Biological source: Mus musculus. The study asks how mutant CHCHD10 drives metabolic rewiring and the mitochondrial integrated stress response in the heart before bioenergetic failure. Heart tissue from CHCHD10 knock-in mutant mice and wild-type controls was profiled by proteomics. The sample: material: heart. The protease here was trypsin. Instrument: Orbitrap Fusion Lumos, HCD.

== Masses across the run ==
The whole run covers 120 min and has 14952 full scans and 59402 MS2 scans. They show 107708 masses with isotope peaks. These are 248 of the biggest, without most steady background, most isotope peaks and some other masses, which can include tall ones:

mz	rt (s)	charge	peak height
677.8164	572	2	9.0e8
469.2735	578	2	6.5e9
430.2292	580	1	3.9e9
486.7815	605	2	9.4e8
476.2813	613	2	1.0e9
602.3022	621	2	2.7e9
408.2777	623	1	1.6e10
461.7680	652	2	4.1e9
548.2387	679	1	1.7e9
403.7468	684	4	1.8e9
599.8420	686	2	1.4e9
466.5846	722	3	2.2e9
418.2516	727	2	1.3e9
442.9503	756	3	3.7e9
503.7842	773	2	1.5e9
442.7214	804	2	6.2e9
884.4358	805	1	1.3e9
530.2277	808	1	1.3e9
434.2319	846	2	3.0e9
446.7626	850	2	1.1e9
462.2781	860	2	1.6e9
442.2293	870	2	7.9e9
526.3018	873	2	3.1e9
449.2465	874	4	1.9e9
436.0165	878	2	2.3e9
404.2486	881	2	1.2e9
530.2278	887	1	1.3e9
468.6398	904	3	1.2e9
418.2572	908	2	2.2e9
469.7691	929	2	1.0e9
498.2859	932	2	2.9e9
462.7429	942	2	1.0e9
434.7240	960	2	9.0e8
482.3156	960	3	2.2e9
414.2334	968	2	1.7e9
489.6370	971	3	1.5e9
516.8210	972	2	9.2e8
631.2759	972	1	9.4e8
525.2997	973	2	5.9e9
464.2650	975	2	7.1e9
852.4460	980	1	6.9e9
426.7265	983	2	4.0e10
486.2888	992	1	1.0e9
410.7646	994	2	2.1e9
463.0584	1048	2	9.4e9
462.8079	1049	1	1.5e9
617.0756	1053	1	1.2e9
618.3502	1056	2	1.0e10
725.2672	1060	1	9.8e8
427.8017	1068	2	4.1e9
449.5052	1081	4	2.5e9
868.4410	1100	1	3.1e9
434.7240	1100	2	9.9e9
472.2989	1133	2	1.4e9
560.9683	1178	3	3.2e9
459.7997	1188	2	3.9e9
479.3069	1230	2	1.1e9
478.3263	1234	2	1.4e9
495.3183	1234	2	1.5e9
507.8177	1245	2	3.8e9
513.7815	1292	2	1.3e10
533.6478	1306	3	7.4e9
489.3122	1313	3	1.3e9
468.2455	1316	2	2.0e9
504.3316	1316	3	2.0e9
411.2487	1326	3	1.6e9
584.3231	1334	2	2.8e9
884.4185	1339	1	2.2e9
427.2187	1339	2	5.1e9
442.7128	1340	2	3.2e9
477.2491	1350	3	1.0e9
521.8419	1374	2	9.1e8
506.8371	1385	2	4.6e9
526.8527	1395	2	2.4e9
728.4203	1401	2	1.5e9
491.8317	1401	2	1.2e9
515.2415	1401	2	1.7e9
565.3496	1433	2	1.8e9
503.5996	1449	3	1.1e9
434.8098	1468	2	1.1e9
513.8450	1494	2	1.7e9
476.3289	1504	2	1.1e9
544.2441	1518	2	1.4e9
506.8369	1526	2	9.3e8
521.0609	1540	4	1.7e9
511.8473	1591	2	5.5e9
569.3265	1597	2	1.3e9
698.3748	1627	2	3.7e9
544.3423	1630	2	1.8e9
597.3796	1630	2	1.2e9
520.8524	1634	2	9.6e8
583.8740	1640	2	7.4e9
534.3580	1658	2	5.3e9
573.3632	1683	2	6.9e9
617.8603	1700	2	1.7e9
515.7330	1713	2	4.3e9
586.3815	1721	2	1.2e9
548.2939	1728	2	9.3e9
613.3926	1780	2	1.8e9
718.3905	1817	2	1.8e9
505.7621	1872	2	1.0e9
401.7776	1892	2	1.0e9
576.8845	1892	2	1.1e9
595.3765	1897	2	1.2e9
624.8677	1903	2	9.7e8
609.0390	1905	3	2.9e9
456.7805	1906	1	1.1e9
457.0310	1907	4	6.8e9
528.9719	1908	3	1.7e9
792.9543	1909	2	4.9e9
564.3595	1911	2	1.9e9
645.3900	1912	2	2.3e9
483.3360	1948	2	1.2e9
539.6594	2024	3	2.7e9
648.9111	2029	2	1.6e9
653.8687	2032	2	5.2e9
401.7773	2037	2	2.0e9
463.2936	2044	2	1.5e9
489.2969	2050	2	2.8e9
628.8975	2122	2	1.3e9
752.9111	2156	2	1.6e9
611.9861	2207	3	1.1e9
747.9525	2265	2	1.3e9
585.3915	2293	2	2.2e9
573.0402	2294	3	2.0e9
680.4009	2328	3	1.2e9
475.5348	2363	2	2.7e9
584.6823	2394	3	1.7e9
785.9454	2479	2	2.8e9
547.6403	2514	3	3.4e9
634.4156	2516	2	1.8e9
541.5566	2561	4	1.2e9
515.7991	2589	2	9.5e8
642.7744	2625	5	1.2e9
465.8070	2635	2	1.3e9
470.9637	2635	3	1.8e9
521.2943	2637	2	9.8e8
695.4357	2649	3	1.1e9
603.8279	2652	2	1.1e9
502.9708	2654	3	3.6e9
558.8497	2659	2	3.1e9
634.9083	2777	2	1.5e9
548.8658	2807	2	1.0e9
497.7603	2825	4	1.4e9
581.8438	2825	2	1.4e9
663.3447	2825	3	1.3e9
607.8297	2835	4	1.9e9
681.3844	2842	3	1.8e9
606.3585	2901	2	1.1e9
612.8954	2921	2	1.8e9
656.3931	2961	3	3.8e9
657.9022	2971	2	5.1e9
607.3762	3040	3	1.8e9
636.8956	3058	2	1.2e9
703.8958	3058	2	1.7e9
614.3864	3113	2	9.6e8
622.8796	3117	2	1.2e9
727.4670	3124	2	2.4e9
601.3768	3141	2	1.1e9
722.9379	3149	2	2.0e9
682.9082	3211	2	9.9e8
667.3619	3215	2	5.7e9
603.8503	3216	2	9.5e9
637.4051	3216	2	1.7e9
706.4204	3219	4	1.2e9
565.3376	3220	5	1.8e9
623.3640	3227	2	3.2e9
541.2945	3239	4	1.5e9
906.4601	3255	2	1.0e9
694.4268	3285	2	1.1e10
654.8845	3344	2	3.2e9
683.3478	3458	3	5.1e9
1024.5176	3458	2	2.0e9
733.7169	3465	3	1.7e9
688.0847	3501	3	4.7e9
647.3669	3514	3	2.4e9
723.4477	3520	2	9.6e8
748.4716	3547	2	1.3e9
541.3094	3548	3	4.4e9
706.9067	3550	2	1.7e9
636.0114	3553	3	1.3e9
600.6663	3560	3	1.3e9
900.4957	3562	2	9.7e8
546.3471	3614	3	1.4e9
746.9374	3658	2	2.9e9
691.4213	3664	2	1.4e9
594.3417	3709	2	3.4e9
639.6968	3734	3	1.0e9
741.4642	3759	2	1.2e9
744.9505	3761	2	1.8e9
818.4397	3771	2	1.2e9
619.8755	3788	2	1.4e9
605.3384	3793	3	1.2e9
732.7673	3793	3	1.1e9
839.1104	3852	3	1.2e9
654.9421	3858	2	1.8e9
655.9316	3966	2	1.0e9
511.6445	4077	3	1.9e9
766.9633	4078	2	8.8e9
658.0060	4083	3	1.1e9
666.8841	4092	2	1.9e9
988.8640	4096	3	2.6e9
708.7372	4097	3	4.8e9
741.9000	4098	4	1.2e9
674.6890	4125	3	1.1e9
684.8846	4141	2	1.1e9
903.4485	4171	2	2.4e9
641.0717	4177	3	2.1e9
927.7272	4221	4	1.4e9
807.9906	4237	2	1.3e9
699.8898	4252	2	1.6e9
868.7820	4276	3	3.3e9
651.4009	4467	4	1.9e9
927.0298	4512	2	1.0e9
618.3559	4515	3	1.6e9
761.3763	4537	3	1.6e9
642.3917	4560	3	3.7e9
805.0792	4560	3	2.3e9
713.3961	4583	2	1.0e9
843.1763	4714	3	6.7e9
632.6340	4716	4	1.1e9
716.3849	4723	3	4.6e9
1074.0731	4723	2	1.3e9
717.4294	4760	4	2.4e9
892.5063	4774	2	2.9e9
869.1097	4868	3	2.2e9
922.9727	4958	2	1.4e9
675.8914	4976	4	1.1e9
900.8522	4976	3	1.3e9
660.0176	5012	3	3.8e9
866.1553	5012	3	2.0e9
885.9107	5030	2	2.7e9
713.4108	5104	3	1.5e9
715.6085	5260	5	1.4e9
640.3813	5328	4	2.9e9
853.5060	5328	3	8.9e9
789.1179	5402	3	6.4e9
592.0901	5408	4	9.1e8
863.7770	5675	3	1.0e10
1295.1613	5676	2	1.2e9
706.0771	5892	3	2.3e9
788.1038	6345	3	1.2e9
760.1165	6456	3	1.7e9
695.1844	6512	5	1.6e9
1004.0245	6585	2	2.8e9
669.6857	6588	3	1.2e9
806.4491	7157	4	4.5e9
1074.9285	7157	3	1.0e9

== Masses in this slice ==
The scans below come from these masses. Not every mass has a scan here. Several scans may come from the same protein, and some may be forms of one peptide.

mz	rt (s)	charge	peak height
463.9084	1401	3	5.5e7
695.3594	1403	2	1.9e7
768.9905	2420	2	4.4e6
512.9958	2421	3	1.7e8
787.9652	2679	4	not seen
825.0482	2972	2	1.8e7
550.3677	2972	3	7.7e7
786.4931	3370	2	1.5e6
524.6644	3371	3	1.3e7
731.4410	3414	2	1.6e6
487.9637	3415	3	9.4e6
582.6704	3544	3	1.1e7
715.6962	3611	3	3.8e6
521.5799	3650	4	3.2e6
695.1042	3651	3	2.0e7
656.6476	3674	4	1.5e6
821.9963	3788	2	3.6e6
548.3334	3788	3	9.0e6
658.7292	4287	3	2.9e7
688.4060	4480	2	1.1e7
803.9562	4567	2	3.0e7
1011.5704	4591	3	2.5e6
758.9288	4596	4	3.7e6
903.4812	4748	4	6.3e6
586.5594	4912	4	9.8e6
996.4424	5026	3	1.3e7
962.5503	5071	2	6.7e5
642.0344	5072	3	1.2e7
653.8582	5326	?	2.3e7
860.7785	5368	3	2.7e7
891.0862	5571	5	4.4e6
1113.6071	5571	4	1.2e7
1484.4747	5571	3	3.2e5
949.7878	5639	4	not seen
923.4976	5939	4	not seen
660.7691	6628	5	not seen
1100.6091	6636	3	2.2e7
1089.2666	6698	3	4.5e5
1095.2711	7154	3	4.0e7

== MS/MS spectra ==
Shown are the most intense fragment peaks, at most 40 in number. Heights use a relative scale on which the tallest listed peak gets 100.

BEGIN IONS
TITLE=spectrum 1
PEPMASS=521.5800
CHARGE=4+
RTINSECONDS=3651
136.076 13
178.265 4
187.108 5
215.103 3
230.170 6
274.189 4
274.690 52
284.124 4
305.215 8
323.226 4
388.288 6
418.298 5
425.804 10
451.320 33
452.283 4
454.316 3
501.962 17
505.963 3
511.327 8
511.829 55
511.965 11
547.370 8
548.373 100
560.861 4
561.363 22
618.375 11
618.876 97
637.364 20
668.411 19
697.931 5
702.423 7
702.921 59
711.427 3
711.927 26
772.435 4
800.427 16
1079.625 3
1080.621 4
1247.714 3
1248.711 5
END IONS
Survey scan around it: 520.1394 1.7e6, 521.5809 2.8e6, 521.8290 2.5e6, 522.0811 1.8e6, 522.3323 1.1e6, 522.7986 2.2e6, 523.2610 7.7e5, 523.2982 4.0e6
Identified fragments: 451.320 y1, 548.373 y2, 274.690 y2 2+, 418.298 b1, 425.804 b2 2+, 454.316 b3 2+, 511.829 b4 2+, 561.363 b5 2+, 618.876 b6 2+, 668.411 b7 2+, 711.927 b8 2+, 702.921 b8-H2O 2+, 187.108 internal-VS, 215.103 internal-DV, 305.215 intact tag
Suggested sequence: [TMTpro]-LK[TMTpro]GDVDVSLPK[TMTpro]
How sure: 99%
Source protein: AHNAK nucleoprotein (Ahnak, E9Q616)

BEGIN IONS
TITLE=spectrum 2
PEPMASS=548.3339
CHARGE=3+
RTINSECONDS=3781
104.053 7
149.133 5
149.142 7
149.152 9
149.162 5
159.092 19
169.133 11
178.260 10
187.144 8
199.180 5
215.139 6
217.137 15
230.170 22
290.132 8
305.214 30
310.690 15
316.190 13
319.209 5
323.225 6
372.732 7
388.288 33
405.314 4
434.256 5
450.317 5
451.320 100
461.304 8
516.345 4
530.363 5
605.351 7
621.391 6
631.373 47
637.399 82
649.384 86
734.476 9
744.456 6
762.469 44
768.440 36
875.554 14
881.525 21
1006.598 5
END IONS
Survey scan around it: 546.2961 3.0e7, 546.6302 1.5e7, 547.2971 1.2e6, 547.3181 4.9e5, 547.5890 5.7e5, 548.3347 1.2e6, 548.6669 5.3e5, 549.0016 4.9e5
Identified fragments: 451.320 y1, 637.399 y2, 768.440 y3, 881.525 y4, 649.384 b3, 762.469 b4, 875.554 b5, 1006.598 b6, 310.690 y2-NH3 2+, 631.373 b3-H2O, 316.190 b3-H2O 2+, 744.456 b4-H2O, 372.732 b4-H2O 2+, 621.391 a3, 734.476 a4, 187.144 internal-TI-CO, 215.139 internal-TI, 104.053 imm M, 159.092 imm W, 305.214 intact tag
Suggested sequence: DK[TMTpro]TIIMWK[TMTpro]
How sure: 99%
Source protein: Small ribosomal subunit protein RACK1 (Rack1, P68040)

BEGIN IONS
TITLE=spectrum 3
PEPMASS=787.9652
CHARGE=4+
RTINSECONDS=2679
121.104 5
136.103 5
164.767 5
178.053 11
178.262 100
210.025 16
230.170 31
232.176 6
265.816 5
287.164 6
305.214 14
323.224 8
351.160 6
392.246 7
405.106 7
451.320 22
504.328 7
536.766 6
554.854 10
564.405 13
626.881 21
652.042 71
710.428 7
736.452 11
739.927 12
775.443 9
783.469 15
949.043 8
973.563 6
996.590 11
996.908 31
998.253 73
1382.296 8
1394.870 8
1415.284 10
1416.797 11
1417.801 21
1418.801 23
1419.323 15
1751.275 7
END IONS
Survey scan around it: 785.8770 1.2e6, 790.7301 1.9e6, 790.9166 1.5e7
Identified fragments: 451.320 y1, 564.405 y2, 736.452 y4, 949.043 y13 2+, 504.328 b5 2+, 554.854 b6 2+, 626.881 b8 2+, 739.927 b10 2+, 775.443 b11 2+, 305.214 intact tag
Suggested sequence: [TMTpro]-GK[TMTpro]GGVTGSPEASISGSK[TMTpro]GDLK[TMTpro]
How sure: 90%
Source protein: AHNAK nucleoprotein (Ahnak, E9Q616)

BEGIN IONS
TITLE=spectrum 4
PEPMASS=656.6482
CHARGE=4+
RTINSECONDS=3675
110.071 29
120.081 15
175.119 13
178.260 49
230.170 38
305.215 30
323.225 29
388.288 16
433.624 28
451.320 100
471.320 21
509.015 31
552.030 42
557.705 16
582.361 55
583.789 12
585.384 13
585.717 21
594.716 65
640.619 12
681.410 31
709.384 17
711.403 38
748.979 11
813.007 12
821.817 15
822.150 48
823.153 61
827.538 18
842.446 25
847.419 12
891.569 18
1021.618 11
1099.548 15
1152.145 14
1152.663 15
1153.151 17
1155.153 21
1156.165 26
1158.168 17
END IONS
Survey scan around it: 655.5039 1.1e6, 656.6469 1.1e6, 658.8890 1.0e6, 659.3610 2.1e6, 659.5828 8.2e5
Identified fragments: 451.320 y1, 582.361 y2, 711.403 y3, 842.446 y4, 1099.548 y6, 433.624 b3 3+, 471.320 b4 3+, 509.015 b5 3+, 827.538 b6 2+, 552.030 b6 3+, 891.569 b7 2+, 594.716 b7 3+, 1021.618 b9 2+, 681.410 b9 3+, 305.215 intact tag
Suggested sequence: [TMTpro]-K[TMTpro]K[TMTpro]EIIEQMEMK[TMTpro]
How sure: 99%
Source protein: Exocyst complex component 5 (Exoc5, Q3TPX4)

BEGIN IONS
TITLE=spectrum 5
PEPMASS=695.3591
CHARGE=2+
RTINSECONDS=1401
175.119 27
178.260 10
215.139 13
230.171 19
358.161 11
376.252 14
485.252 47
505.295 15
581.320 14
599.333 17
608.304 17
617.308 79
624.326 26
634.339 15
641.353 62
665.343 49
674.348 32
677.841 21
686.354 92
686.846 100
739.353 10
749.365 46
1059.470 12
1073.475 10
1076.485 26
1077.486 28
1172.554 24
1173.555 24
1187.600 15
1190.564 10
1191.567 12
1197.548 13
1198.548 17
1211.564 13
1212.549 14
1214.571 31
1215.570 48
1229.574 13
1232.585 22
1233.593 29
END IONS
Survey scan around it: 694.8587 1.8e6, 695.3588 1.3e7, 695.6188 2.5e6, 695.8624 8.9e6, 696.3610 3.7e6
Identified fragments: 175.119 y1, 485.252 y3, 641.353 y4, 376.252 b1, 505.295 b2, 634.339 b3, 749.365 b4, 608.304 b7 2+, 624.326 y4-NH3, 739.353 y5-NH3, 686.354 prec-H2O 2+, 686.846 prec-NH3 2+
Suggested sequence: [TMTpro]-AEEDRYFR
How sure: 99%
Source protein: ATPase inhibitor, mitochondrial (Atp5if1, O35143)

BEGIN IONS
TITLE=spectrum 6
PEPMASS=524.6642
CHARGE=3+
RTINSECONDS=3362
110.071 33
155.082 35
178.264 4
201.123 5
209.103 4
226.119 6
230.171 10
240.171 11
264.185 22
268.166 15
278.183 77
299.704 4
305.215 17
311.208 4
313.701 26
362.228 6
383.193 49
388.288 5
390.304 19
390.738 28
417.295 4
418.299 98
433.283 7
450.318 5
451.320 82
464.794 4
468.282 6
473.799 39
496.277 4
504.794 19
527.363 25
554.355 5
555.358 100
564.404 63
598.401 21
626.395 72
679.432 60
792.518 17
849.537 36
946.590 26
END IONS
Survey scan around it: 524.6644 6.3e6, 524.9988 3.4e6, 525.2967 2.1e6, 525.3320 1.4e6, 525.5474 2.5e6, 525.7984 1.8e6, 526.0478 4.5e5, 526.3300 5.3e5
Identified fragments: 451.320 y1, 564.404 y2, 679.432 y3, 792.518 y4, 849.537 y5, 946.590 y6, 473.799 y6 2+, 418.299 b1, 555.358 b2, 278.183 b2 2+, 626.395 b3, 313.701 b3 2+, 362.228 b4 2+, 390.738 b5 2+, 504.794 b7 2+, 464.794 y6-H2O 2+, 390.304 a1, 527.363 a2, 598.401 a3, 155.082 internal-PG, 209.103 internal-HA, 226.119 internal-APG, 268.166 internal-PGL, 383.193 internal-PGLD, 496.277 internal-PGLDL, 110.071 imm H, 305.215 intact tag
Suggested sequence: [TMTpro]-LHAPGLDLK[TMTpro]
How sure: 99%
Source protein: AHNAK nucleoprotein (Ahnak, E9Q616)

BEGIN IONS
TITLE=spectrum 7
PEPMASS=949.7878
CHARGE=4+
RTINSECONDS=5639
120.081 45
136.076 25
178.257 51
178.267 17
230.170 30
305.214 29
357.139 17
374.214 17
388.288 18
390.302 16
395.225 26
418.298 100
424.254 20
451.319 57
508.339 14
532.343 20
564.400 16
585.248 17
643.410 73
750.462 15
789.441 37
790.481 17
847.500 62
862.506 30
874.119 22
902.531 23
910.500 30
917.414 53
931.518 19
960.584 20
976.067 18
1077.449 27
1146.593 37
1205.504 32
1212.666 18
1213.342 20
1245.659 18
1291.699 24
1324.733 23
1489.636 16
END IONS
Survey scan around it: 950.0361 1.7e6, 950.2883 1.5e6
Identified fragments: 451.319 y1, 564.400 y2, 750.462 y4, 910.500 y5, 1291.699 y9, 862.506 y10 2+, 976.067 y12 2+, 1324.733 y19 2+, 418.298 b1, 643.410 b3, 790.481 b4, 847.500 b5, 960.584 b6, 390.302 a1, 357.139 internal-PGSD, 585.248 internal-PGSDLD, 120.081 imm F, 305.214 intact tag
Suggested sequence: [TMTpro]-LPQFGISTPGSDLDINIK[TMTpro]GPQVC[Carbamidomethyl]GELK[TMTpro]
How sure: 99%
Source protein: AHNAK nucleoprotein (Ahnak, E9Q616)

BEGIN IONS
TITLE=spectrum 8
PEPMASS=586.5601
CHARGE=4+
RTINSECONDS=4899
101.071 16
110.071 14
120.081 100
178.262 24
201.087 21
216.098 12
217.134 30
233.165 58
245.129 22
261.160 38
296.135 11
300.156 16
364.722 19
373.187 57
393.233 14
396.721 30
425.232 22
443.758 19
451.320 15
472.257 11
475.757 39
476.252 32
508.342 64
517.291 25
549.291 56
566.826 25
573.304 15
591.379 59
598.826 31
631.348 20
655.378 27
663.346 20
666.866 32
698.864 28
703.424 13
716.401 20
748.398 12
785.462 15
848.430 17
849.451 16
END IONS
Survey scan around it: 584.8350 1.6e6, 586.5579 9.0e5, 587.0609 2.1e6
Identified fragments: 451.320 y1, 508.342 y2, 655.378 y3, 396.721 y4 2+, 849.451 y5, 425.232 y5 2+, 475.757 y6 2+, 549.291 y7 2+, 598.826 y8 2+, 663.346 y9 2+, 698.864 y10 2+, 748.398 y11 2+, 261.160 b2, 476.252 b4, 573.304 b5, 848.430 b7, 591.379 y3-CH4SO, 364.722 y4-CH4SO 2+, 785.462 y5-CH4SO, 393.233 y5-CH4SO 2+, 443.758 y6-CH4SO 2+, 517.291 y7-CH4SO 2+, 566.826 y8-CH4SO 2+, 631.348 y9-CH4SO 2+, 666.866 y10-CH4SO 2+, 716.401 y11-CH4SO 2+, 233.165 a2, 201.087 internal-AE, 216.098 internal-SQ, 217.134 internal-PF-CO, 245.129 internal-PF, 296.135 internal-TGH, 300.156 internal-VAE, 373.187 internal-QPF, 472.257 internal-PFQV, 101.071 imm Q, 110.071 imm H, 120.081 imm F
Suggested sequence: FLSQPFQVAEVFTGHM[Oxidation]GK[TMTpro]
How sure: 98%
Source protein: ATP synthase F(1) complex catalytic subunit beta, mitochondrial (Atp5f1b, P56480)

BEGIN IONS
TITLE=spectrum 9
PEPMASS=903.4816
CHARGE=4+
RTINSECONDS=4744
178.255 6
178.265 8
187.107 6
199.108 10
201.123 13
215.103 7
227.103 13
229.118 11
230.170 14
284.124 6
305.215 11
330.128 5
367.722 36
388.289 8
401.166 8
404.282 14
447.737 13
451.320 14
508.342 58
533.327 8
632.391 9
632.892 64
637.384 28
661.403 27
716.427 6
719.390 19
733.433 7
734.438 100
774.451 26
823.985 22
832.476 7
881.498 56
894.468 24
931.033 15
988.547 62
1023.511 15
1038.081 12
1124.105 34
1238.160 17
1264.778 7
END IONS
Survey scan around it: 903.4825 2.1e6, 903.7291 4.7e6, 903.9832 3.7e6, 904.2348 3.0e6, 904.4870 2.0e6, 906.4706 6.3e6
Identified fragments: 451.320 y1, 508.342 y2, 637.384 y3, 734.438 y4, 367.722 y4 2+, 894.468 y5, 447.737 y5 2+, 1023.511 y6, 404.282 b1, 533.327 b2, 719.390 b4, 832.476 b5, 1264.778 b6, 632.892 b6 2+, 661.403 b7 2+, 774.451 b9 2+, 823.985 b10 2+, 881.498 b11 2+, 931.033 b12 2+, 988.547 b13 2+, 1038.081 b14 2+, 1124.105 b16 2+, 1238.160 b18 2+, 716.427 y4-H2O, 187.107 internal-VD-CO, 199.108 internal-PE-CO, 201.123 internal-EV-CO, 215.103 internal-VD, 227.103 internal-PE, 229.118 internal-EV, 284.124 internal-GPE, 330.128 internal-DVD, 401.166 internal-GDID, 305.215 intact tag
Suggested sequence: [TMTpro]-VEGELK[TMTpro]GPEVDVDVGDIDIEC[Carbamidomethyl]PEGK[TMTpro]
How sure: 99%
Source protein: AHNAK nucleoprotein (Ahnak, E9Q616)

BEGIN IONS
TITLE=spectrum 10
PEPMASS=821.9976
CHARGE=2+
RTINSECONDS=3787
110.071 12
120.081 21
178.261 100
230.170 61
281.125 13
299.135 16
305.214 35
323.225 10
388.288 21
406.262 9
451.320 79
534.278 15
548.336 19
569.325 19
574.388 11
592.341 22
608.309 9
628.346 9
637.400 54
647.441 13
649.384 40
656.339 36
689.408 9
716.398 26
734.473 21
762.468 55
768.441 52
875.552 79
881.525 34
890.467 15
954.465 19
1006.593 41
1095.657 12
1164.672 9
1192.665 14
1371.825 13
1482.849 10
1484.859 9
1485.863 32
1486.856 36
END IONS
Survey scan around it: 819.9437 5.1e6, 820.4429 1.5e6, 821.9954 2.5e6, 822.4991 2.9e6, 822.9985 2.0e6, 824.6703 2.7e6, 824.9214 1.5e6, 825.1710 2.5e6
Same neutral mass as scan 2, in a different charge state and at about the same time. Shared peaks include scan 2's b3, b4, b5, b6, y1, y2, y3 and y4.
Identified fragments: 451.320 y1, 637.400 y2, 768.441 y3, 881.525 y4, 1095.657 y6, 548.336 b2, 649.384 b3, 762.468 b4, 875.552 b5, 1006.593 b6, 1192.665 b7, 734.473 a4, 1164.672 a7, 647.441 internal-K[TMTpro]TI, 305.214 intact tag
Suggested sequence: DK[TMTpro]TIIMWK[TMTpro]
How sure: 99%
Source protein: Small ribosomal subunit protein RACK1 (Rack1, P68040)

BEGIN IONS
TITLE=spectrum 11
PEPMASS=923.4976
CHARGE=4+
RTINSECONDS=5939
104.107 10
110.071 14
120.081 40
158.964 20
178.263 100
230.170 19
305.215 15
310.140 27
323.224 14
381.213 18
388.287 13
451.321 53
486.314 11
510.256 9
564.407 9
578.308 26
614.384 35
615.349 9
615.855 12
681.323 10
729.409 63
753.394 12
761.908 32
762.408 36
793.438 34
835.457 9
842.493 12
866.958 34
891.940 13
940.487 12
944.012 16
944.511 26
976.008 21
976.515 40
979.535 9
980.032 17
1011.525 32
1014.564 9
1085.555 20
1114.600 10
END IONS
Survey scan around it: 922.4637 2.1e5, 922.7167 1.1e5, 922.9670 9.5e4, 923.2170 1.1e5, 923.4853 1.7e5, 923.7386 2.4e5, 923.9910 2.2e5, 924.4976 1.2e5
Identified fragments: no ion series assigned
Suggested sequence: unidentified

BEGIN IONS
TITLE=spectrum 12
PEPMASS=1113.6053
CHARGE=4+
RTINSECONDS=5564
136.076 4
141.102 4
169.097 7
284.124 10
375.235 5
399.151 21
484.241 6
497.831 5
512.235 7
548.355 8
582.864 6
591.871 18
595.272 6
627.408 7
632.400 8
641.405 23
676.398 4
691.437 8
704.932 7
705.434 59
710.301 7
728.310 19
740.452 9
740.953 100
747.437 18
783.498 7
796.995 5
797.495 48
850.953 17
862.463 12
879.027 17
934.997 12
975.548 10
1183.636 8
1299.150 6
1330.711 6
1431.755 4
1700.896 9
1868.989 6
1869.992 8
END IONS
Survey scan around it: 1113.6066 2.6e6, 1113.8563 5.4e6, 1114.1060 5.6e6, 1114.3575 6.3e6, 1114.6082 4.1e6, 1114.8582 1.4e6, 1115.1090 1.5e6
Identified fragments: 375.235 y3, 676.398 y6, 747.437 y7, 862.463 y8, 975.548 y9, 1183.636 y11, 1330.711 y12, 1431.755 y13, 1700.896 y16, 850.953 y16 2+, 1868.989 y18, 934.997 y18 2+, 497.831 b4 2+, 548.355 b5 2+, 591.871 b6 2+, 641.405 b7 2+, 705.434 b8 2+, 740.953 b9 2+, 797.495 b10 2+, 879.027 b11 2+, 582.864 b6-H2O 2+, 632.400 b7-H2O 2+, 141.102 internal-PA-CO, 169.097 internal-PA, 284.124 internal-PAD, 399.151 internal-PADD, 512.235 internal-PADDL, 136.076 imm Y, 1869.992 y18 M+1
Suggested sequence: [TMTpro]-K[TMTpro]GSITSVQAIYVPADDLTDPAPATTFAHLDATTVLSR
How sure: 99%
Source protein: ATP synthase F(1) complex catalytic subunit beta, mitochondrial (Atp5f1b, P56480)

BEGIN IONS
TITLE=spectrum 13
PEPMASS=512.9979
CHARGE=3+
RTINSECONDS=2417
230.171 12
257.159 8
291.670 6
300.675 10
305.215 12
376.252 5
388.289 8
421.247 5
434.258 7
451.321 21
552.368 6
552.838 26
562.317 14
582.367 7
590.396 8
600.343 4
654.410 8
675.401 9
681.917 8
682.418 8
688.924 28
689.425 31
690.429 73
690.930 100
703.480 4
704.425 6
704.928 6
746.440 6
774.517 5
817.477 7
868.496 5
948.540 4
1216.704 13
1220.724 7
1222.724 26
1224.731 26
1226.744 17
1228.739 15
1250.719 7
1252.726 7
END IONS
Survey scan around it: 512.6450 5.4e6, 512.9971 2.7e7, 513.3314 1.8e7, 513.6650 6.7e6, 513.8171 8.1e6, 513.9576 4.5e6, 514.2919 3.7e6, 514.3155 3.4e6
Identified fragments: 451.321 y1, 552.368 y7 2+, 434.258 b1, 562.317 b2, 675.401 b3, 746.440 b4, 817.477 b5, 590.396 y2-NH3, 703.480 y3-NH3, 774.517 y4-NH3, 305.215 intact tag
Suggested sequence: [TMTpro]-EQLAALRK[TMTpro]
How sure: 90%
Source protein: ATPase inhibitor, mitochondrial (Atp5if1, O35143)

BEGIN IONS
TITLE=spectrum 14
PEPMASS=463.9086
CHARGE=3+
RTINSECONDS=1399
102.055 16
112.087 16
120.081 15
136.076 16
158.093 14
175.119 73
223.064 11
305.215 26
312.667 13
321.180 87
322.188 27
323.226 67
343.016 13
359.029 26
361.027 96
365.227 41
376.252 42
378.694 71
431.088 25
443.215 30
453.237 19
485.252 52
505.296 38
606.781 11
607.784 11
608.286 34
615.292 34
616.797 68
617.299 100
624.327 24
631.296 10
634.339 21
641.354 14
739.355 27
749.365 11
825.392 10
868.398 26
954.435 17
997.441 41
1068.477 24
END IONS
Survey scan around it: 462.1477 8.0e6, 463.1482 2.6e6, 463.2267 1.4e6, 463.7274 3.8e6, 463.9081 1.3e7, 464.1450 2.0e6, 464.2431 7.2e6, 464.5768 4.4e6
Same neutral mass as scan 5, in a different charge state and at about the same time. The peaks in common include scan 5's b1, b2, b3, b4, y1, y3 and y4.
Identified fragments: 175.119 y1, 322.188 y2, 485.252 y3, 641.354 y4, 321.180 y4 2+, 378.694 y5 2+, 443.215 y6 2+, 376.252 b1, 505.296 b2, 634.339 b3, 749.365 b4, 453.237 b5 2+, 158.093 y1-NH3, 624.327 y4-NH3, 312.667 y4-NH3 2+, 739.355 y5-NH3, 868.398 y6-NH3, 997.441 y7-NH3, 102.055 imm E, 112.087 imm R-NH3, 120.081 imm F, 136.076 imm Y, 305.215 intact tag
Suggested sequence: [TMTpro]-AEEDRYFR
How sure: 99%
Source protein: ATPase inhibitor, mitochondrial (Atp5if1, O35143)

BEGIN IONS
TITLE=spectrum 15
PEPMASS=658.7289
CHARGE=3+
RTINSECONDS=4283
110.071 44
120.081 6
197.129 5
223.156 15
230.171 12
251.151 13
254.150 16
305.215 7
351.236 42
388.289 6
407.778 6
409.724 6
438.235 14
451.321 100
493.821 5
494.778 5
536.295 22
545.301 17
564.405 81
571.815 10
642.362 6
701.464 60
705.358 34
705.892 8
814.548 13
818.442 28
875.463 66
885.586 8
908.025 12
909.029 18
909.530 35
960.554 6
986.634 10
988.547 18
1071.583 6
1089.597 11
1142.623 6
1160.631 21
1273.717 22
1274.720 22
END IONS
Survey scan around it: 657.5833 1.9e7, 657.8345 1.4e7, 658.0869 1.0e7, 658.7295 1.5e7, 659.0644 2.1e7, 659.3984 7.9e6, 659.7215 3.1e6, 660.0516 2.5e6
Identified fragments: 451.321 y1, 564.405 y2, 701.464 y3, 351.236 y3 2+, 814.548 y4, 407.778 y4 2+, 1160.631 b8, 1273.717 b9, 705.892 b10 2+, 1142.623 b8-H2O, 571.815 b8-H2O 2+, 223.156 internal-LH-CO, 251.151 internal-LH, 110.071 imm H, 305.215 intact tag, 1274.720 b9 M+1
Suggested sequence: APK[TMTpro]ISM[Oxidation]PDLHLK[TMTpro]
How sure: 60%
Other possibilities: none of these 40%
Source protein: AHNAK nucleoprotein (Ahnak, E9Q616), if the peptide is right

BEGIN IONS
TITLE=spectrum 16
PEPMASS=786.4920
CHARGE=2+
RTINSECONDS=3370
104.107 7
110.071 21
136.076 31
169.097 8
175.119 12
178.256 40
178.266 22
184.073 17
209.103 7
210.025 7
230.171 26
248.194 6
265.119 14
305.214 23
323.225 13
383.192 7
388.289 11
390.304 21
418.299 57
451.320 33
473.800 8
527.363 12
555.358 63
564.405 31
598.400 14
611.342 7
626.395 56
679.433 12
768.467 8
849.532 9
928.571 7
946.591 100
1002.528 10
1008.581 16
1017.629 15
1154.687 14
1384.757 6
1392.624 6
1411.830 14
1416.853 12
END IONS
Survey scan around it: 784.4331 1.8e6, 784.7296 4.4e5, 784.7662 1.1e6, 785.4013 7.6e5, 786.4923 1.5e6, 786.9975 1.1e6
The same neutral mass as scan 6, at another charge and at about the same time. Recurring here: scan 6's b2, b3, y1, y2, y3, y5, y6 and y6 2+.
Identified fragments: 451.320 y1, 564.405 y2, 679.433 y3, 849.532 y5, 946.591 y6, 473.800 y6 2+, 1017.629 y7, 1154.687 y8, 418.299 b1, 555.358 b2, 626.395 b3, 1008.581 b7, 390.304 a1, 527.363 a2, 598.400 a3, 169.097 internal-AP, 209.103 internal-HA, 383.192 internal-PGLD, 110.071 imm H, 305.214 intact tag
Suggested sequence: [TMTpro]-LHAPGLDLK[TMTpro]
How sure: 99%
Source protein: AHNAK nucleoprotein (Ahnak, E9Q616)

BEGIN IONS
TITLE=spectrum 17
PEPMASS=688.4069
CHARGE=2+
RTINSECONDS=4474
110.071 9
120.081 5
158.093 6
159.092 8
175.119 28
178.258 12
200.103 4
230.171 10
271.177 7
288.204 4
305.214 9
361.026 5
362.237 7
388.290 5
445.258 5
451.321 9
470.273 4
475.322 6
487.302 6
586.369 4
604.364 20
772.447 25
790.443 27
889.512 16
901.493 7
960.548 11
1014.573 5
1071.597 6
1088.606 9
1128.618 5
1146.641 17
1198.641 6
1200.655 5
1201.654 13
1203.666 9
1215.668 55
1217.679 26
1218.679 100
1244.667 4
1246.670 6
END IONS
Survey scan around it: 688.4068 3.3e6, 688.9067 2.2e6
Identified fragments: 175.119 y1, 288.204 y2, 487.302 y4, 586.369 y5, 772.447 y6, 901.493 y7, 1014.573 y8, 362.237 b1, 475.322 b2, 604.364 b3, 790.443 b4, 889.512 b5, 960.548 b6, 1088.606 b7, 158.093 y1-NH3, 271.177 y2-NH3, 470.273 y4-NH3, 159.092 imm W, 305.214 intact tag
Suggested sequence: [TMTpro]-GLEWVAQIR
How sure: 99%
Source protein: Igh protein (Igh, Q6PIP8)

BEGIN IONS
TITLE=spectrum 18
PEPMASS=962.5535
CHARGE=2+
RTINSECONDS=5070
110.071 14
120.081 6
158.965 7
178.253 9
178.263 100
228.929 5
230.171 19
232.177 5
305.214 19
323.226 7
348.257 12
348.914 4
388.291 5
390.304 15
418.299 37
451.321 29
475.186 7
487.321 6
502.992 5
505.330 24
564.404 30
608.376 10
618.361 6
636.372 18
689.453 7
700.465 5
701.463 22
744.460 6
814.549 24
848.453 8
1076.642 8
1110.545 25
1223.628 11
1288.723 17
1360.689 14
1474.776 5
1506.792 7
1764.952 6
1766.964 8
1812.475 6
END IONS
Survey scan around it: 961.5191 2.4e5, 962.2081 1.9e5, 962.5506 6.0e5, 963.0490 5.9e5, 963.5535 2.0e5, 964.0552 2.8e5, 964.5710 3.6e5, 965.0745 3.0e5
Identified fragments: 451.321 y1, 564.404 y2, 701.463 y3, 814.549 y4, 1076.642 y6, 1288.723 y8, 1506.792 y10, 418.299 b1, 505.330 b2, 636.372 b3, 848.453 b5, 1110.545 b7, 1223.628 b8, 1360.689 b9, 487.321 b2-H2O, 618.361 b3-H2O, 390.304 a1, 608.376 a3, 475.186 internal-PDFD, 110.071 imm H, 120.081 imm F, 305.214 intact tag
Suggested sequence: [TMTpro]-ISMPDFDLHLK[TMTpro]
How sure: 90%
Source protein: AHNAK nucleoprotein (Ahnak, E9Q616)

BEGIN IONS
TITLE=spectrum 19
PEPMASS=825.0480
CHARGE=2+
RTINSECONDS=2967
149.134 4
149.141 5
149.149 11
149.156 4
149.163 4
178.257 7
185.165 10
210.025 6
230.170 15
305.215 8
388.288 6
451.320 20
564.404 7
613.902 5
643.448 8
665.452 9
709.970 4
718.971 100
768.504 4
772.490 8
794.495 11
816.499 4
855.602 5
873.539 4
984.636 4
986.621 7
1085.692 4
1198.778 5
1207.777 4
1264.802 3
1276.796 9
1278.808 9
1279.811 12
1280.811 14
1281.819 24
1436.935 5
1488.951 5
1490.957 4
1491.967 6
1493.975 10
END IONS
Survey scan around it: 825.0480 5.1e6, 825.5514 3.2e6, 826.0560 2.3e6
Identified fragments: 451.320 y1, 564.404 y2, 665.452 y3, 794.495 y4, 613.902 y5 2+, 1436.935 y7, 718.971 y7 2+, 768.504 y8 2+, 855.602 b5, 984.636 b6, 1085.692 b7, 1198.778 b8, 709.970 y7-H2O 2+, 185.165 a2, 643.448 internal-PLK[TMTpro], 772.490 internal-PLK[TMTpro]E, 873.539 internal-PLK[TMTpro]ET, 986.621 internal-PLK[TMTpro]ETI, 305.215 intact tag
Suggested sequence: LVPLK[TMTpro]ETIK[TMTpro]
How sure: 99%
Source protein: ATP synthase F(1) complex catalytic subunit beta, mitochondrial (Atp5f1b, P56480)

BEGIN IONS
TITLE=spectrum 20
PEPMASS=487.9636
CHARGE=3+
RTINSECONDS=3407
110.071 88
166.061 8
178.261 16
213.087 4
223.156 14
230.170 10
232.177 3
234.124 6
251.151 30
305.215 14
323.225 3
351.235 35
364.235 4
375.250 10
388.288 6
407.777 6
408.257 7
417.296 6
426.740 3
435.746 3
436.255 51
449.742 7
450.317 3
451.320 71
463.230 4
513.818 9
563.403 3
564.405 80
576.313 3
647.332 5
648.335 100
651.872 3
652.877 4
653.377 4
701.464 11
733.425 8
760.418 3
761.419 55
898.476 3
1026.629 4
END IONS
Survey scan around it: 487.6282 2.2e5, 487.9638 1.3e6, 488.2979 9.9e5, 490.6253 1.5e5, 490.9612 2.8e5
Identified fragments: 451.320 y1, 564.405 y2, 701.464 y3, 351.235 y3 2+, 407.777 y4 2+, 1026.629 y6, 513.818 y6 2+, 436.255 b1, 648.335 b3, 761.419 b4, 898.476 b5, 449.742 b5 2+, 408.257 a1, 733.425 a4, 213.087 internal-PD, 223.156 internal-LH-CO, 251.151 internal-LH, 364.235 internal-LHL, 463.230 internal-PDLH, 576.313 internal-PDLHL, 110.071 imm H, 305.215 intact tag
Suggested sequence: [TMTpro]-MPDLHLK[TMTpro]
How sure: 99%
Source protein: AHNAK nucleoprotein (Ahnak, E9Q616)

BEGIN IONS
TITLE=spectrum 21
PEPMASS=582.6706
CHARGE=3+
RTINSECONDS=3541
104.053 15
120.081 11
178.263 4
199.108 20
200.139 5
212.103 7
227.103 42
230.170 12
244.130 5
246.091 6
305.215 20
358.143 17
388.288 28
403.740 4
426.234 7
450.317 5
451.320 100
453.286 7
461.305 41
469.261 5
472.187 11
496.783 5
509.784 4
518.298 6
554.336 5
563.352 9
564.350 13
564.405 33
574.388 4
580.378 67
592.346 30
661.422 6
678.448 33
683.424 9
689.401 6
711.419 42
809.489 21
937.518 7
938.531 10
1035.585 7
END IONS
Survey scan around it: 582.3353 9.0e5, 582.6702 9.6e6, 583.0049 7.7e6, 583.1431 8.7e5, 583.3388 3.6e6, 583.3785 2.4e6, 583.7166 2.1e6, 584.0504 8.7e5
Identified fragments: 451.320 y1, 564.405 y2, 678.448 y3, 809.489 y4, 938.531 y5, 1035.585 y6, 518.298 y6 2+, 580.378 b2, 711.419 b3, 937.518 b5, 469.261 b5 2+, 661.422 y3-NH3, 509.784 y6-NH3 2+, 563.352 b2-NH3, 683.424 a3, 199.108 internal-PE-CO, 227.103 internal-PE, 246.091 internal-MN, 358.143 internal-MPE, 472.187 internal-PEMN, 564.350 internal-K[TMTpro]M, 104.053 imm M, 120.081 imm F, 305.215 intact tag
Suggested sequence: FK[TMTpro]MPEMNIK[TMTpro]
How sure: 99%
Source protein: AHNAK nucleoprotein (Ahnak, E9Q616)

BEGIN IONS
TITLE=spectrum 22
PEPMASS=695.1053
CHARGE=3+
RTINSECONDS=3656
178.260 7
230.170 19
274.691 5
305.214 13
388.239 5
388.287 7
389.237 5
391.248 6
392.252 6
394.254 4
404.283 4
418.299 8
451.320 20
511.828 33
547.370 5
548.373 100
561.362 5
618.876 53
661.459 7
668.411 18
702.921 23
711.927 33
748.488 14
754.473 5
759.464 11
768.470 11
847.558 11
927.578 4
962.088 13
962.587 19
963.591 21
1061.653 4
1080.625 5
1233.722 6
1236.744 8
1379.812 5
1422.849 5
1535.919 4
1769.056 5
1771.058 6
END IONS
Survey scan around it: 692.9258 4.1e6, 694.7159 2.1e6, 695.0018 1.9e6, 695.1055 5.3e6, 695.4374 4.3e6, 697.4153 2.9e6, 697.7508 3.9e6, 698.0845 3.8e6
The same neutral mass as scan 1, in a different charge state and at about the same time. Recurring here: that scan's b4 2+, b5 2+, b6 2+, b7 2+, b8 2+, y1, y2 and y2 2+.
Identified fragments: 451.320 y1, 548.373 y2, 274.691 y2 2+, 661.459 y3, 748.488 y4, 847.558 y5, 962.587 y6, 1061.653 y7, 418.299 b1, 511.828 b4 2+, 561.362 b5 2+, 1236.744 b6, 618.876 b6 2+, 668.411 b7 2+, 1422.849 b8, 711.927 b8 2+, 1535.919 b9, 768.470 b9 2+, 702.921 b8-H2O 2+, 759.464 b9-H2O 2+, 305.214 intact tag, 963.591 y6 M+1
Suggested sequence: [TMTpro]-LK[TMTpro]GDVDVSLPK[TMTpro]
How sure: 99%
Source protein: AHNAK nucleoprotein (Ahnak, E9Q616)

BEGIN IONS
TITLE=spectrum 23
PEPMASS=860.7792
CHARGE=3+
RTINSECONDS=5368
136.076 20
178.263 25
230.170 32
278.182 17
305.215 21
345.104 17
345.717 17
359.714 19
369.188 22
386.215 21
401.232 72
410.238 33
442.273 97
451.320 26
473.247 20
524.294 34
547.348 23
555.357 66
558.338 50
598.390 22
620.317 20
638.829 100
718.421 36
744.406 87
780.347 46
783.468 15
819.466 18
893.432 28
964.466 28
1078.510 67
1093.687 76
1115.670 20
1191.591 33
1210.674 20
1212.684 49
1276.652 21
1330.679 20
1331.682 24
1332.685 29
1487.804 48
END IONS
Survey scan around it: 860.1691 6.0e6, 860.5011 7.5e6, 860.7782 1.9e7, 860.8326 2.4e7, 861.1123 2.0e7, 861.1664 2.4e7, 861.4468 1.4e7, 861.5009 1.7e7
Identified fragments: 386.215 y3, 473.247 y4, 620.317 y5, 780.347 y6, 893.432 y7, 964.466 y8, 1078.510 y9, 1191.591 y10, 442.273 b1, 555.357 b2, 278.182 b2 2+, 718.421 b3, 359.714 b3 2+, 819.466 b4, 410.238 b4 2+, 524.294 b6 2+, 1276.652 b9, 638.829 b9 2+, 369.188 y3-NH3, 401.232 b4-H2O 2+, 345.104 internal-DGGD, 136.076 imm Y, 305.215 intact tag
Suggested sequence: [TMTpro]-HLYTLDGGDIINALC[Carbamidomethyl]FSPNR
How sure: 99%
Source protein: Small ribosomal subunit protein RACK1 (Rack1, P68040)

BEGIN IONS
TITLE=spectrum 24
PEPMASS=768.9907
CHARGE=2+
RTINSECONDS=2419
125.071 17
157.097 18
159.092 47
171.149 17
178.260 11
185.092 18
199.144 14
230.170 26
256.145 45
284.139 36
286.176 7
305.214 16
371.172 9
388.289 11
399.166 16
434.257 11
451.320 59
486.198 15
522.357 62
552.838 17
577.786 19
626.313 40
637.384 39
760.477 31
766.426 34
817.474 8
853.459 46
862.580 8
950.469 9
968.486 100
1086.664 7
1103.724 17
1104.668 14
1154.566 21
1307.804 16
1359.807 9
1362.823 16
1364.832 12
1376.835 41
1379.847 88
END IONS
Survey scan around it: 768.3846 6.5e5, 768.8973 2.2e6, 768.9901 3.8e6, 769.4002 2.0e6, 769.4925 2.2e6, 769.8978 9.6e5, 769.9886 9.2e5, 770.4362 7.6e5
Identified fragments: 451.320 y1, 862.580 y5, 1103.724 y7, 434.257 b1, 817.474 b5, 1086.664 b7, 760.477 prec-NH3 2+, 305.214 intact tag
Suggested sequence: [TMTpro]-EQLAALRK[TMTpro]
How sure: 45%
Other possibilities: [TMTpro]-ELQALRAK[TMTpro] 40%
More than one peptide fits the precursor and some of the fragments.
Source protein: ATPase inhibitor, mitochondrial (Atp5if1, O35143), if the peptide is right

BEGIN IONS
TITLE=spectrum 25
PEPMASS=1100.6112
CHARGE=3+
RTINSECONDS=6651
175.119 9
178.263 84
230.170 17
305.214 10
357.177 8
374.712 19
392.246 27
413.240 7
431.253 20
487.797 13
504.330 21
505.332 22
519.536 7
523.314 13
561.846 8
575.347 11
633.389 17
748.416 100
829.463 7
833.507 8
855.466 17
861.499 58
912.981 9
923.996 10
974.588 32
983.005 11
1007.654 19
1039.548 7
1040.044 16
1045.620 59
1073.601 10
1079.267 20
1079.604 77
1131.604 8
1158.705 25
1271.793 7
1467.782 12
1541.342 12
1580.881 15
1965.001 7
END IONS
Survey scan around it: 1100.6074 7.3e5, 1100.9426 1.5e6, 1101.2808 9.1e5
Identified fragments: 175.119 y1, 575.347 y5, 1007.654 y6, 504.330 y6 2+, 561.846 y7 2+, 1580.881 y11, 855.466 y12 2+, 912.981 y13 2+, 392.246 b1, 505.332 b2, 633.389 b3, 748.416 b4, 861.499 b5, 974.588 b6, 1045.620 b7, 1158.705 b8, 1271.793 b9, 1965.001 y15-CH4SO, 833.507 a5, 1079.267 prec-CH4SO 3+, 357.177 internal-LQD, 413.240 internal-DIIA, 305.214 intact tag
Suggested sequence: [TMTpro]-SLQDIIAILGM[Oxidation]DELSEEDK[TMTpro]LTVSR
How sure: 90%
Source protein: ATP synthase F(1) complex catalytic subunit beta, mitochondrial (Atp5f1b, P56480)

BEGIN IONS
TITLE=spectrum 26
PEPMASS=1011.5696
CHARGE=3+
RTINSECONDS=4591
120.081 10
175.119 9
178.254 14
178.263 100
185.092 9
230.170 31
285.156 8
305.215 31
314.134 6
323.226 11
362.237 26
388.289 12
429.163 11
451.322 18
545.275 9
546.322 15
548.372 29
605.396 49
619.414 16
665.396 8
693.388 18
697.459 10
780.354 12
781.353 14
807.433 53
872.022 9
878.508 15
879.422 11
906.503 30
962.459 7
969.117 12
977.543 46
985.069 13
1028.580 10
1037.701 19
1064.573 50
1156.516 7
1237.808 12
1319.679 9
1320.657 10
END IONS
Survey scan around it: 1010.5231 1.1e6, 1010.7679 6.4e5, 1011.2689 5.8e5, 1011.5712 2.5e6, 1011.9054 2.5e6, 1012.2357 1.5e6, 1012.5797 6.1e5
Identified fragments: 451.322 y1, 548.372 y2, 605.396 y3, 1037.701 y4, 1237.808 y6, 619.414 y6 2+, 697.459 y8 2+, 872.022 y11 2+, 985.069 y13 2+, 1028.580 y14 2+, 362.237 b1, 546.322 b3, 693.388 b4, 807.433 b5, 906.503 b6, 977.543 b7, 1064.573 b8, 665.396 a4, 878.508 a6, 185.092 internal-PS, 285.156 internal-NVA, 314.134 internal-SPE, 429.163 internal-PESD, 545.275 internal-PSFNV, 120.081 imm F, 305.215 intact tag
Suggested sequence: [TMTpro]-GPSFNVASPESDFGVSLK[TMTpro]GPK[TMTpro]
How sure: 99%
Source protein: AHNAK nucleoprotein (Ahnak, E9Q616)

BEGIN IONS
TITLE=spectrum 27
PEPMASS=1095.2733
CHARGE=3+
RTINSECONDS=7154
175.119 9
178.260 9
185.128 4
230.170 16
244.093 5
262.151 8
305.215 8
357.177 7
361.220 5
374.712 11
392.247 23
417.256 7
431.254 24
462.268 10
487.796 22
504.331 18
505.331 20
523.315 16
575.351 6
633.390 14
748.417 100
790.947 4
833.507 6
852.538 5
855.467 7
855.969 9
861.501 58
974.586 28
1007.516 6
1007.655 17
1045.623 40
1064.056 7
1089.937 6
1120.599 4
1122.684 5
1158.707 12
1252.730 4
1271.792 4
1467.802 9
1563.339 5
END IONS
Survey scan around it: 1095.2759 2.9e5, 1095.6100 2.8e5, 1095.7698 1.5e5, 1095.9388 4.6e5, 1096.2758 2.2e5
Relative to scan 25, the neutral mass is about 16.01 Da lighter. The peaks in common include that scan's b7, b8, b9, y1, y5, y6, y6 2+ and y12 2+.
Identified fragments: 175.119 y1, 262.151 y2, 361.220 y3, 462.268 y4, 575.351 y5, 1007.655 y6, 504.331 y6 2+, 1122.684 y7, 1467.802 y10, 790.947 y11 2+, 855.467 y12 2+, 392.247 b1, 505.331 b2, 633.390 b3, 748.417 b4, 861.501 b5, 974.586 b6, 1045.623 b7, 1158.707 b8, 1271.792 b9, 833.507 a5, 185.128 internal-IA, 244.093 internal-QD, 357.177 internal-LQD, 305.215 intact tag, 855.969 y12 2+ M+1
Suggested sequence: [TMTpro]-SLQDIIAILGMDELSEEDK[TMTpro]LTVSR
How sure: 99%
Source protein: ATP synthase F(1) complex catalytic subunit beta, mitochondrial (Atp5f1b, P56480)

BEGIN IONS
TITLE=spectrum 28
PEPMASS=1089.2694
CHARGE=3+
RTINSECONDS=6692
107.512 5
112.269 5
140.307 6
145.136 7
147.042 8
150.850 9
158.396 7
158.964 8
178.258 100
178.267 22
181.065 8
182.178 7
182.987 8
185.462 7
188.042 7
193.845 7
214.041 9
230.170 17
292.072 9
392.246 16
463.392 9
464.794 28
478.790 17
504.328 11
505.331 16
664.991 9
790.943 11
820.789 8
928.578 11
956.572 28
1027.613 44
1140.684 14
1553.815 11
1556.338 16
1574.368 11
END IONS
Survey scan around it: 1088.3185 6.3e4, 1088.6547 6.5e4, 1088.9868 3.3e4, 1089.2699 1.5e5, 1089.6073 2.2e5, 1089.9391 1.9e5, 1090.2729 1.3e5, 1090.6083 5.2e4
Identified fragments: 504.328 y6 2+, 790.943 y11 2+, 392.246 b1, 505.331 b2, 956.572 b6, 1027.613 b7, 1140.684 b8, 928.578 a6
Suggested sequence: [TMTpro]-SLQD[Dehydrated]IIAILGMDELSEEDK[TMTpro]LTVSR
How sure: 35%
Other possibilities: none of these 65%
Source protein: ATP synthase F(1) complex catalytic subunit beta, mitochondrial (Atp5f1b, P56480), if the peptide is right

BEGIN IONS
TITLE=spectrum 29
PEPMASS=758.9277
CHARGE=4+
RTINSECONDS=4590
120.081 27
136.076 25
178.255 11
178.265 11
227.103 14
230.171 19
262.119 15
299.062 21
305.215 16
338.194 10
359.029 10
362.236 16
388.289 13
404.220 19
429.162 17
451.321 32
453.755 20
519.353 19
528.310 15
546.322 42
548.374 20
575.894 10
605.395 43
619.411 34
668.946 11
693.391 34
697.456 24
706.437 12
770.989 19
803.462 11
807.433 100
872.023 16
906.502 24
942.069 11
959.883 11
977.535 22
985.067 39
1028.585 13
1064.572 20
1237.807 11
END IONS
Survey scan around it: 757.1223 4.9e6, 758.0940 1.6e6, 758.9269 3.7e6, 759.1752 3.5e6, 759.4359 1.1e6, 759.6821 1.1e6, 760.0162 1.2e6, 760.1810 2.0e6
The same neutral mass as scan 26, at another charge and at about the same time. Shared peaks include that scan's y2, y3, y6, y6 2+, y8 2+, y11 2+, y13 2+ and y14 2+.
Identified fragments: 451.321 y1, 548.374 y2, 605.395 y3, 519.353 y4 2+, 575.894 y5 2+, 1237.807 y6, 619.411 y6 2+, 668.946 y7 2+, 697.456 y8 2+, 770.989 y9 2+, 872.023 y11 2+, 985.067 y13 2+, 1028.585 y14 2+, 362.236 b1, 546.322 b3, 693.391 b4, 807.433 b5, 906.502 b6, 977.535 b7, 1064.572 b8, 528.310 b3-H2O, 227.103 internal-PE, 262.119 internal-FN, 429.162 internal-PESD, 120.081 imm F, 305.215 intact tag
Suggested sequence: [TMTpro]-GPSFNVASPESDFGVSLK[TMTpro]GPK[TMTpro]
How sure: 99%
Source protein: AHNAK nucleoprotein (Ahnak, E9Q616)

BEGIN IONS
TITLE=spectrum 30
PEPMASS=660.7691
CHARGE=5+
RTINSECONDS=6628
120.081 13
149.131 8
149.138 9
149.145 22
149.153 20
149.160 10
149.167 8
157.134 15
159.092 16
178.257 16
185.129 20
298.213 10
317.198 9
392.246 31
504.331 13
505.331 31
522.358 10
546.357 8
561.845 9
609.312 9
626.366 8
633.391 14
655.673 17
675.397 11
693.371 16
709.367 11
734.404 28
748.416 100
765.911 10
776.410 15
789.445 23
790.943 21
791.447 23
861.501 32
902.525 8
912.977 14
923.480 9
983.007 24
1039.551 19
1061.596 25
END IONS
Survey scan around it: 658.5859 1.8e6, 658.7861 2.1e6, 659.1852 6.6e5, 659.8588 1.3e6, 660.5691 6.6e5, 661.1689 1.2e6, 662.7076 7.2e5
Same neutral mass as scan 25, in a different charge state and at about the same time. Shared peaks include scan 25's b1, b2, b3, b4, b5, y6 2+, y7 2+ and y13 2+.
Identified fragments: 504.331 y6 2+, 561.845 y7 2+, 626.366 y8 2+, 734.404 y10 2+, 790.943 y11 2+, 912.977 y13 2+, 392.246 b1, 505.331 b2, 633.391 b3, 748.416 b4, 861.501 b5, 157.134 internal-IA-CO, 185.129 internal-IA, 298.213 internal-IIA, 791.447 y11 2+ M+1
Suggested sequence: [TMTpro]-SLQDIIAILGM[Oxidation]DELSEEDK[TMTpro]LTVSR
How sure: 90%
Source protein: ATP synthase F(1) complex catalytic subunit beta, mitochondrial (Atp5f1b, P56480)

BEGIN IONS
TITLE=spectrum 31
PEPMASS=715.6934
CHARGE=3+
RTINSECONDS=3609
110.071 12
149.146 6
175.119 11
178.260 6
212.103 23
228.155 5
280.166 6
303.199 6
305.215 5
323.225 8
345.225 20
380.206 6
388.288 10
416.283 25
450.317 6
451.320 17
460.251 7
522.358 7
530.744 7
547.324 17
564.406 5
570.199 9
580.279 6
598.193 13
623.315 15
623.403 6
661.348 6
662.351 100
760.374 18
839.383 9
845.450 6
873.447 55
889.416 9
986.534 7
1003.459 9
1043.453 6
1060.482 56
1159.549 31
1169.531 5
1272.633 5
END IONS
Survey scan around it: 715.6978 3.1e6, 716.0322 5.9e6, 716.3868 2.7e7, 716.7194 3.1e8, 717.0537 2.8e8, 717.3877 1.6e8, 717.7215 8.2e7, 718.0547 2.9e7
Identified fragments: 175.119 y1, 345.225 y3, 460.251 y4, 623.315 y5, 760.374 y6, 889.416 y7, 1003.459 y8, 1060.482 y9, 530.744 y9 2+, 1159.549 y10, 580.279 y10 2+, 1272.633 y11, 662.351 b3, 873.447 b5, 986.534 b6, 1043.453 y9-NH3, 547.324 b2-H2O, 845.450 a5, 212.103 internal-PN, 110.071 imm H, 305.215 intact tag
Suggested sequence: [TMTpro]-IM[Oxidation]D[Dehydrated]PNIVGNEHYDVAR
How sure: 45%
Other possibilities: none of these 55%
Source protein: ATP synthase F(1) complex catalytic subunit beta, mitochondrial (Atp5f1b, P56480), if the peptide is right

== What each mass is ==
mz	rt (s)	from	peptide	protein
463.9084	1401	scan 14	[TMTpro]-AEEDRYFR	Atp5if1
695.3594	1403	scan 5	[TMTpro]-AEEDRYFR	Atp5if1
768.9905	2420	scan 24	[TMTpro]-EQLAALRK[TMTpro] (only a guess)	Atp5if1, if the peptide is right
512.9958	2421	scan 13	[TMTpro]-EQLAALRK[TMTpro]	Atp5if1
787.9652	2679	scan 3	[TMTpro]-GK[TMTpro]GGVTGSPEASISGSK[TMTpro]GDLK[TMTpro]	Ahnak
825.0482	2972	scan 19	LVPLK[TMTpro]ETIK[TMTpro]	Atp5f1b
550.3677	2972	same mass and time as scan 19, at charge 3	LVPLK[TMTpro]ETIK[TMTpro]	Atp5f1b
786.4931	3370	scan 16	[TMTpro]-LHAPGLDLK[TMTpro]	Ahnak
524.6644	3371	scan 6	[TMTpro]-LHAPGLDLK[TMTpro]	Ahnak
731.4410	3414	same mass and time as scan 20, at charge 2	[TMTpro]-MPDLHLK[TMTpro]	Ahnak
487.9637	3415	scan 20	[TMTpro]-MPDLHLK[TMTpro]	Ahnak
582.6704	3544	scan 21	FK[TMTpro]MPEMNIK[TMTpro]	Ahnak
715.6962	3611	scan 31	[TMTpro]-IM[Oxidation]D[Dehydrated]PNIVGNEHYDVAR (only a guess)	Atp5f1b, if the peptide is right
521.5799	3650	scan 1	[TMTpro]-LK[TMTpro]GDVDVSLPK[TMTpro]	Ahnak
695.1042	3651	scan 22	[TMTpro]-LK[TMTpro]GDVDVSLPK[TMTpro]	Ahnak
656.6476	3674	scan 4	[TMTpro]-K[TMTpro]K[TMTpro]EIIEQMEMK[TMTpro]	Exoc5
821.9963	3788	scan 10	DK[TMTpro]TIIMWK[TMTpro]	Rack1
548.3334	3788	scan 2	DK[TMTpro]TIIMWK[TMTpro]	Rack1
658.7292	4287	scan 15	APK[TMTpro]ISM[Oxidation]PDLHLK[TMTpro] (uncertain)	Ahnak, if the peptide is right
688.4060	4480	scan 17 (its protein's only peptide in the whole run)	[TMTpro]-GLEWVAQIR	Igh (rests on one peptide)
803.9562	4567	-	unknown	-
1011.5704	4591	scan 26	[TMTpro]-GPSFNVASPESDFGVSLK[TMTpro]GPK[TMTpro]	Ahnak
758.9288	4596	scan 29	[TMTpro]-GPSFNVASPESDFGVSLK[TMTpro]GPK[TMTpro]	Ahnak
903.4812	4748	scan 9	[TMTpro]-VEGELK[TMTpro]GPEVDVDVGDIDIEC[Carbamidomethyl]PEGK[TMTpro]	Ahnak
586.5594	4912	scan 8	FLSQPFQVAEVFTGHM[Oxidation]GK[TMTpro]	Atp5f1b
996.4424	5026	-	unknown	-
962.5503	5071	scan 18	[TMTpro]-ISMPDFDLHLK[TMTpro]	Ahnak
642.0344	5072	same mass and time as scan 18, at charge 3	[TMTpro]-ISMPDFDLHLK[TMTpro]	Ahnak
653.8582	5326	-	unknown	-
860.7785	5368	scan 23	[TMTpro]-HLYTLDGGDIINALC[Carbamidomethyl]FSPNR	Rack1
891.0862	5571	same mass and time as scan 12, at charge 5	[TMTpro]-K[TMTpro]GSITSVQAIYVPADDLTDPAPATTFAHLDATTVLSR	Atp5f1b
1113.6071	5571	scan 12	[TMTpro]-K[TMTpro]GSITSVQAIYVPADDLTDPAPATTFAHLDATTVLSR	Atp5f1b
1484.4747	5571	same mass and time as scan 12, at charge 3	[TMTpro]-K[TMTpro]GSITSVQAIYVPADDLTDPAPATTFAHLDATTVLSR	Atp5f1b
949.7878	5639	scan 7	[TMTpro]-LPQFGISTPGSDLDINIK[TMTpro]GPQVC[Carbamidomethyl]GELK[TMTpro]	Ahnak
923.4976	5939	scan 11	unknown	-
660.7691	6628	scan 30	[TMTpro]-SLQDIIAILGM[Oxidation]DELSEEDK[TMTpro]LTVSR	Atp5f1b
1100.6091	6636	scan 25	[TMTpro]-SLQDIIAILGM[Oxidation]DELSEEDK[TMTpro]LTVSR	Atp5f1b
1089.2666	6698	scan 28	[TMTpro]-SLQD[Dehydrated]IIAILGMDELSEEDK[TMTpro]LTVSR (only a guess)	Atp5f1b, if the peptide is right
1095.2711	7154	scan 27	[TMTpro]-SLQDIIAILGMDELSEEDK[TMTpro]LTVSR	Atp5f1b

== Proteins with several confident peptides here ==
- Scans 1, 3, 6, 7, 9, 16, 18, 20, 21, 22, 26 and 29: 9 peptides of AHNAK nucleoprotein (Ahnak, E9Q616). These scans cover residues 1308-1316, 1322-1328, 1723-1747, 2437-2447, 4049-4059, 5104-5112, 5188-5214, 5318-5338 and 5497-5517 of its 5656 residues. Scan 15 may belong here too.
- Scans 2, 10 and 23: 2 peptides of Small ribosomal subunit protein RACK1 (Rack1, P68040). These scans cover residues 37-44 and 226-245 of its 317 residues.
- Scans 5, 13 and 14: 2 peptides of ATPase inhibitor, mitochondrial (Atp5if1, O35143). These scans cover residues 53-60 and 65-72 of its 106 residues. Scan 24 may belong here too.
- Scans 8, 12, 19, 25, 27 and 30: 4 peptides of ATP synthase F(1) complex catalytic subunit beta, mitochondrial (Atp5f1b, P56480). These scans cover residues 351-387, 433-456 and 463-489 of its 529 residues. Scans 28 and 31 may belong here too.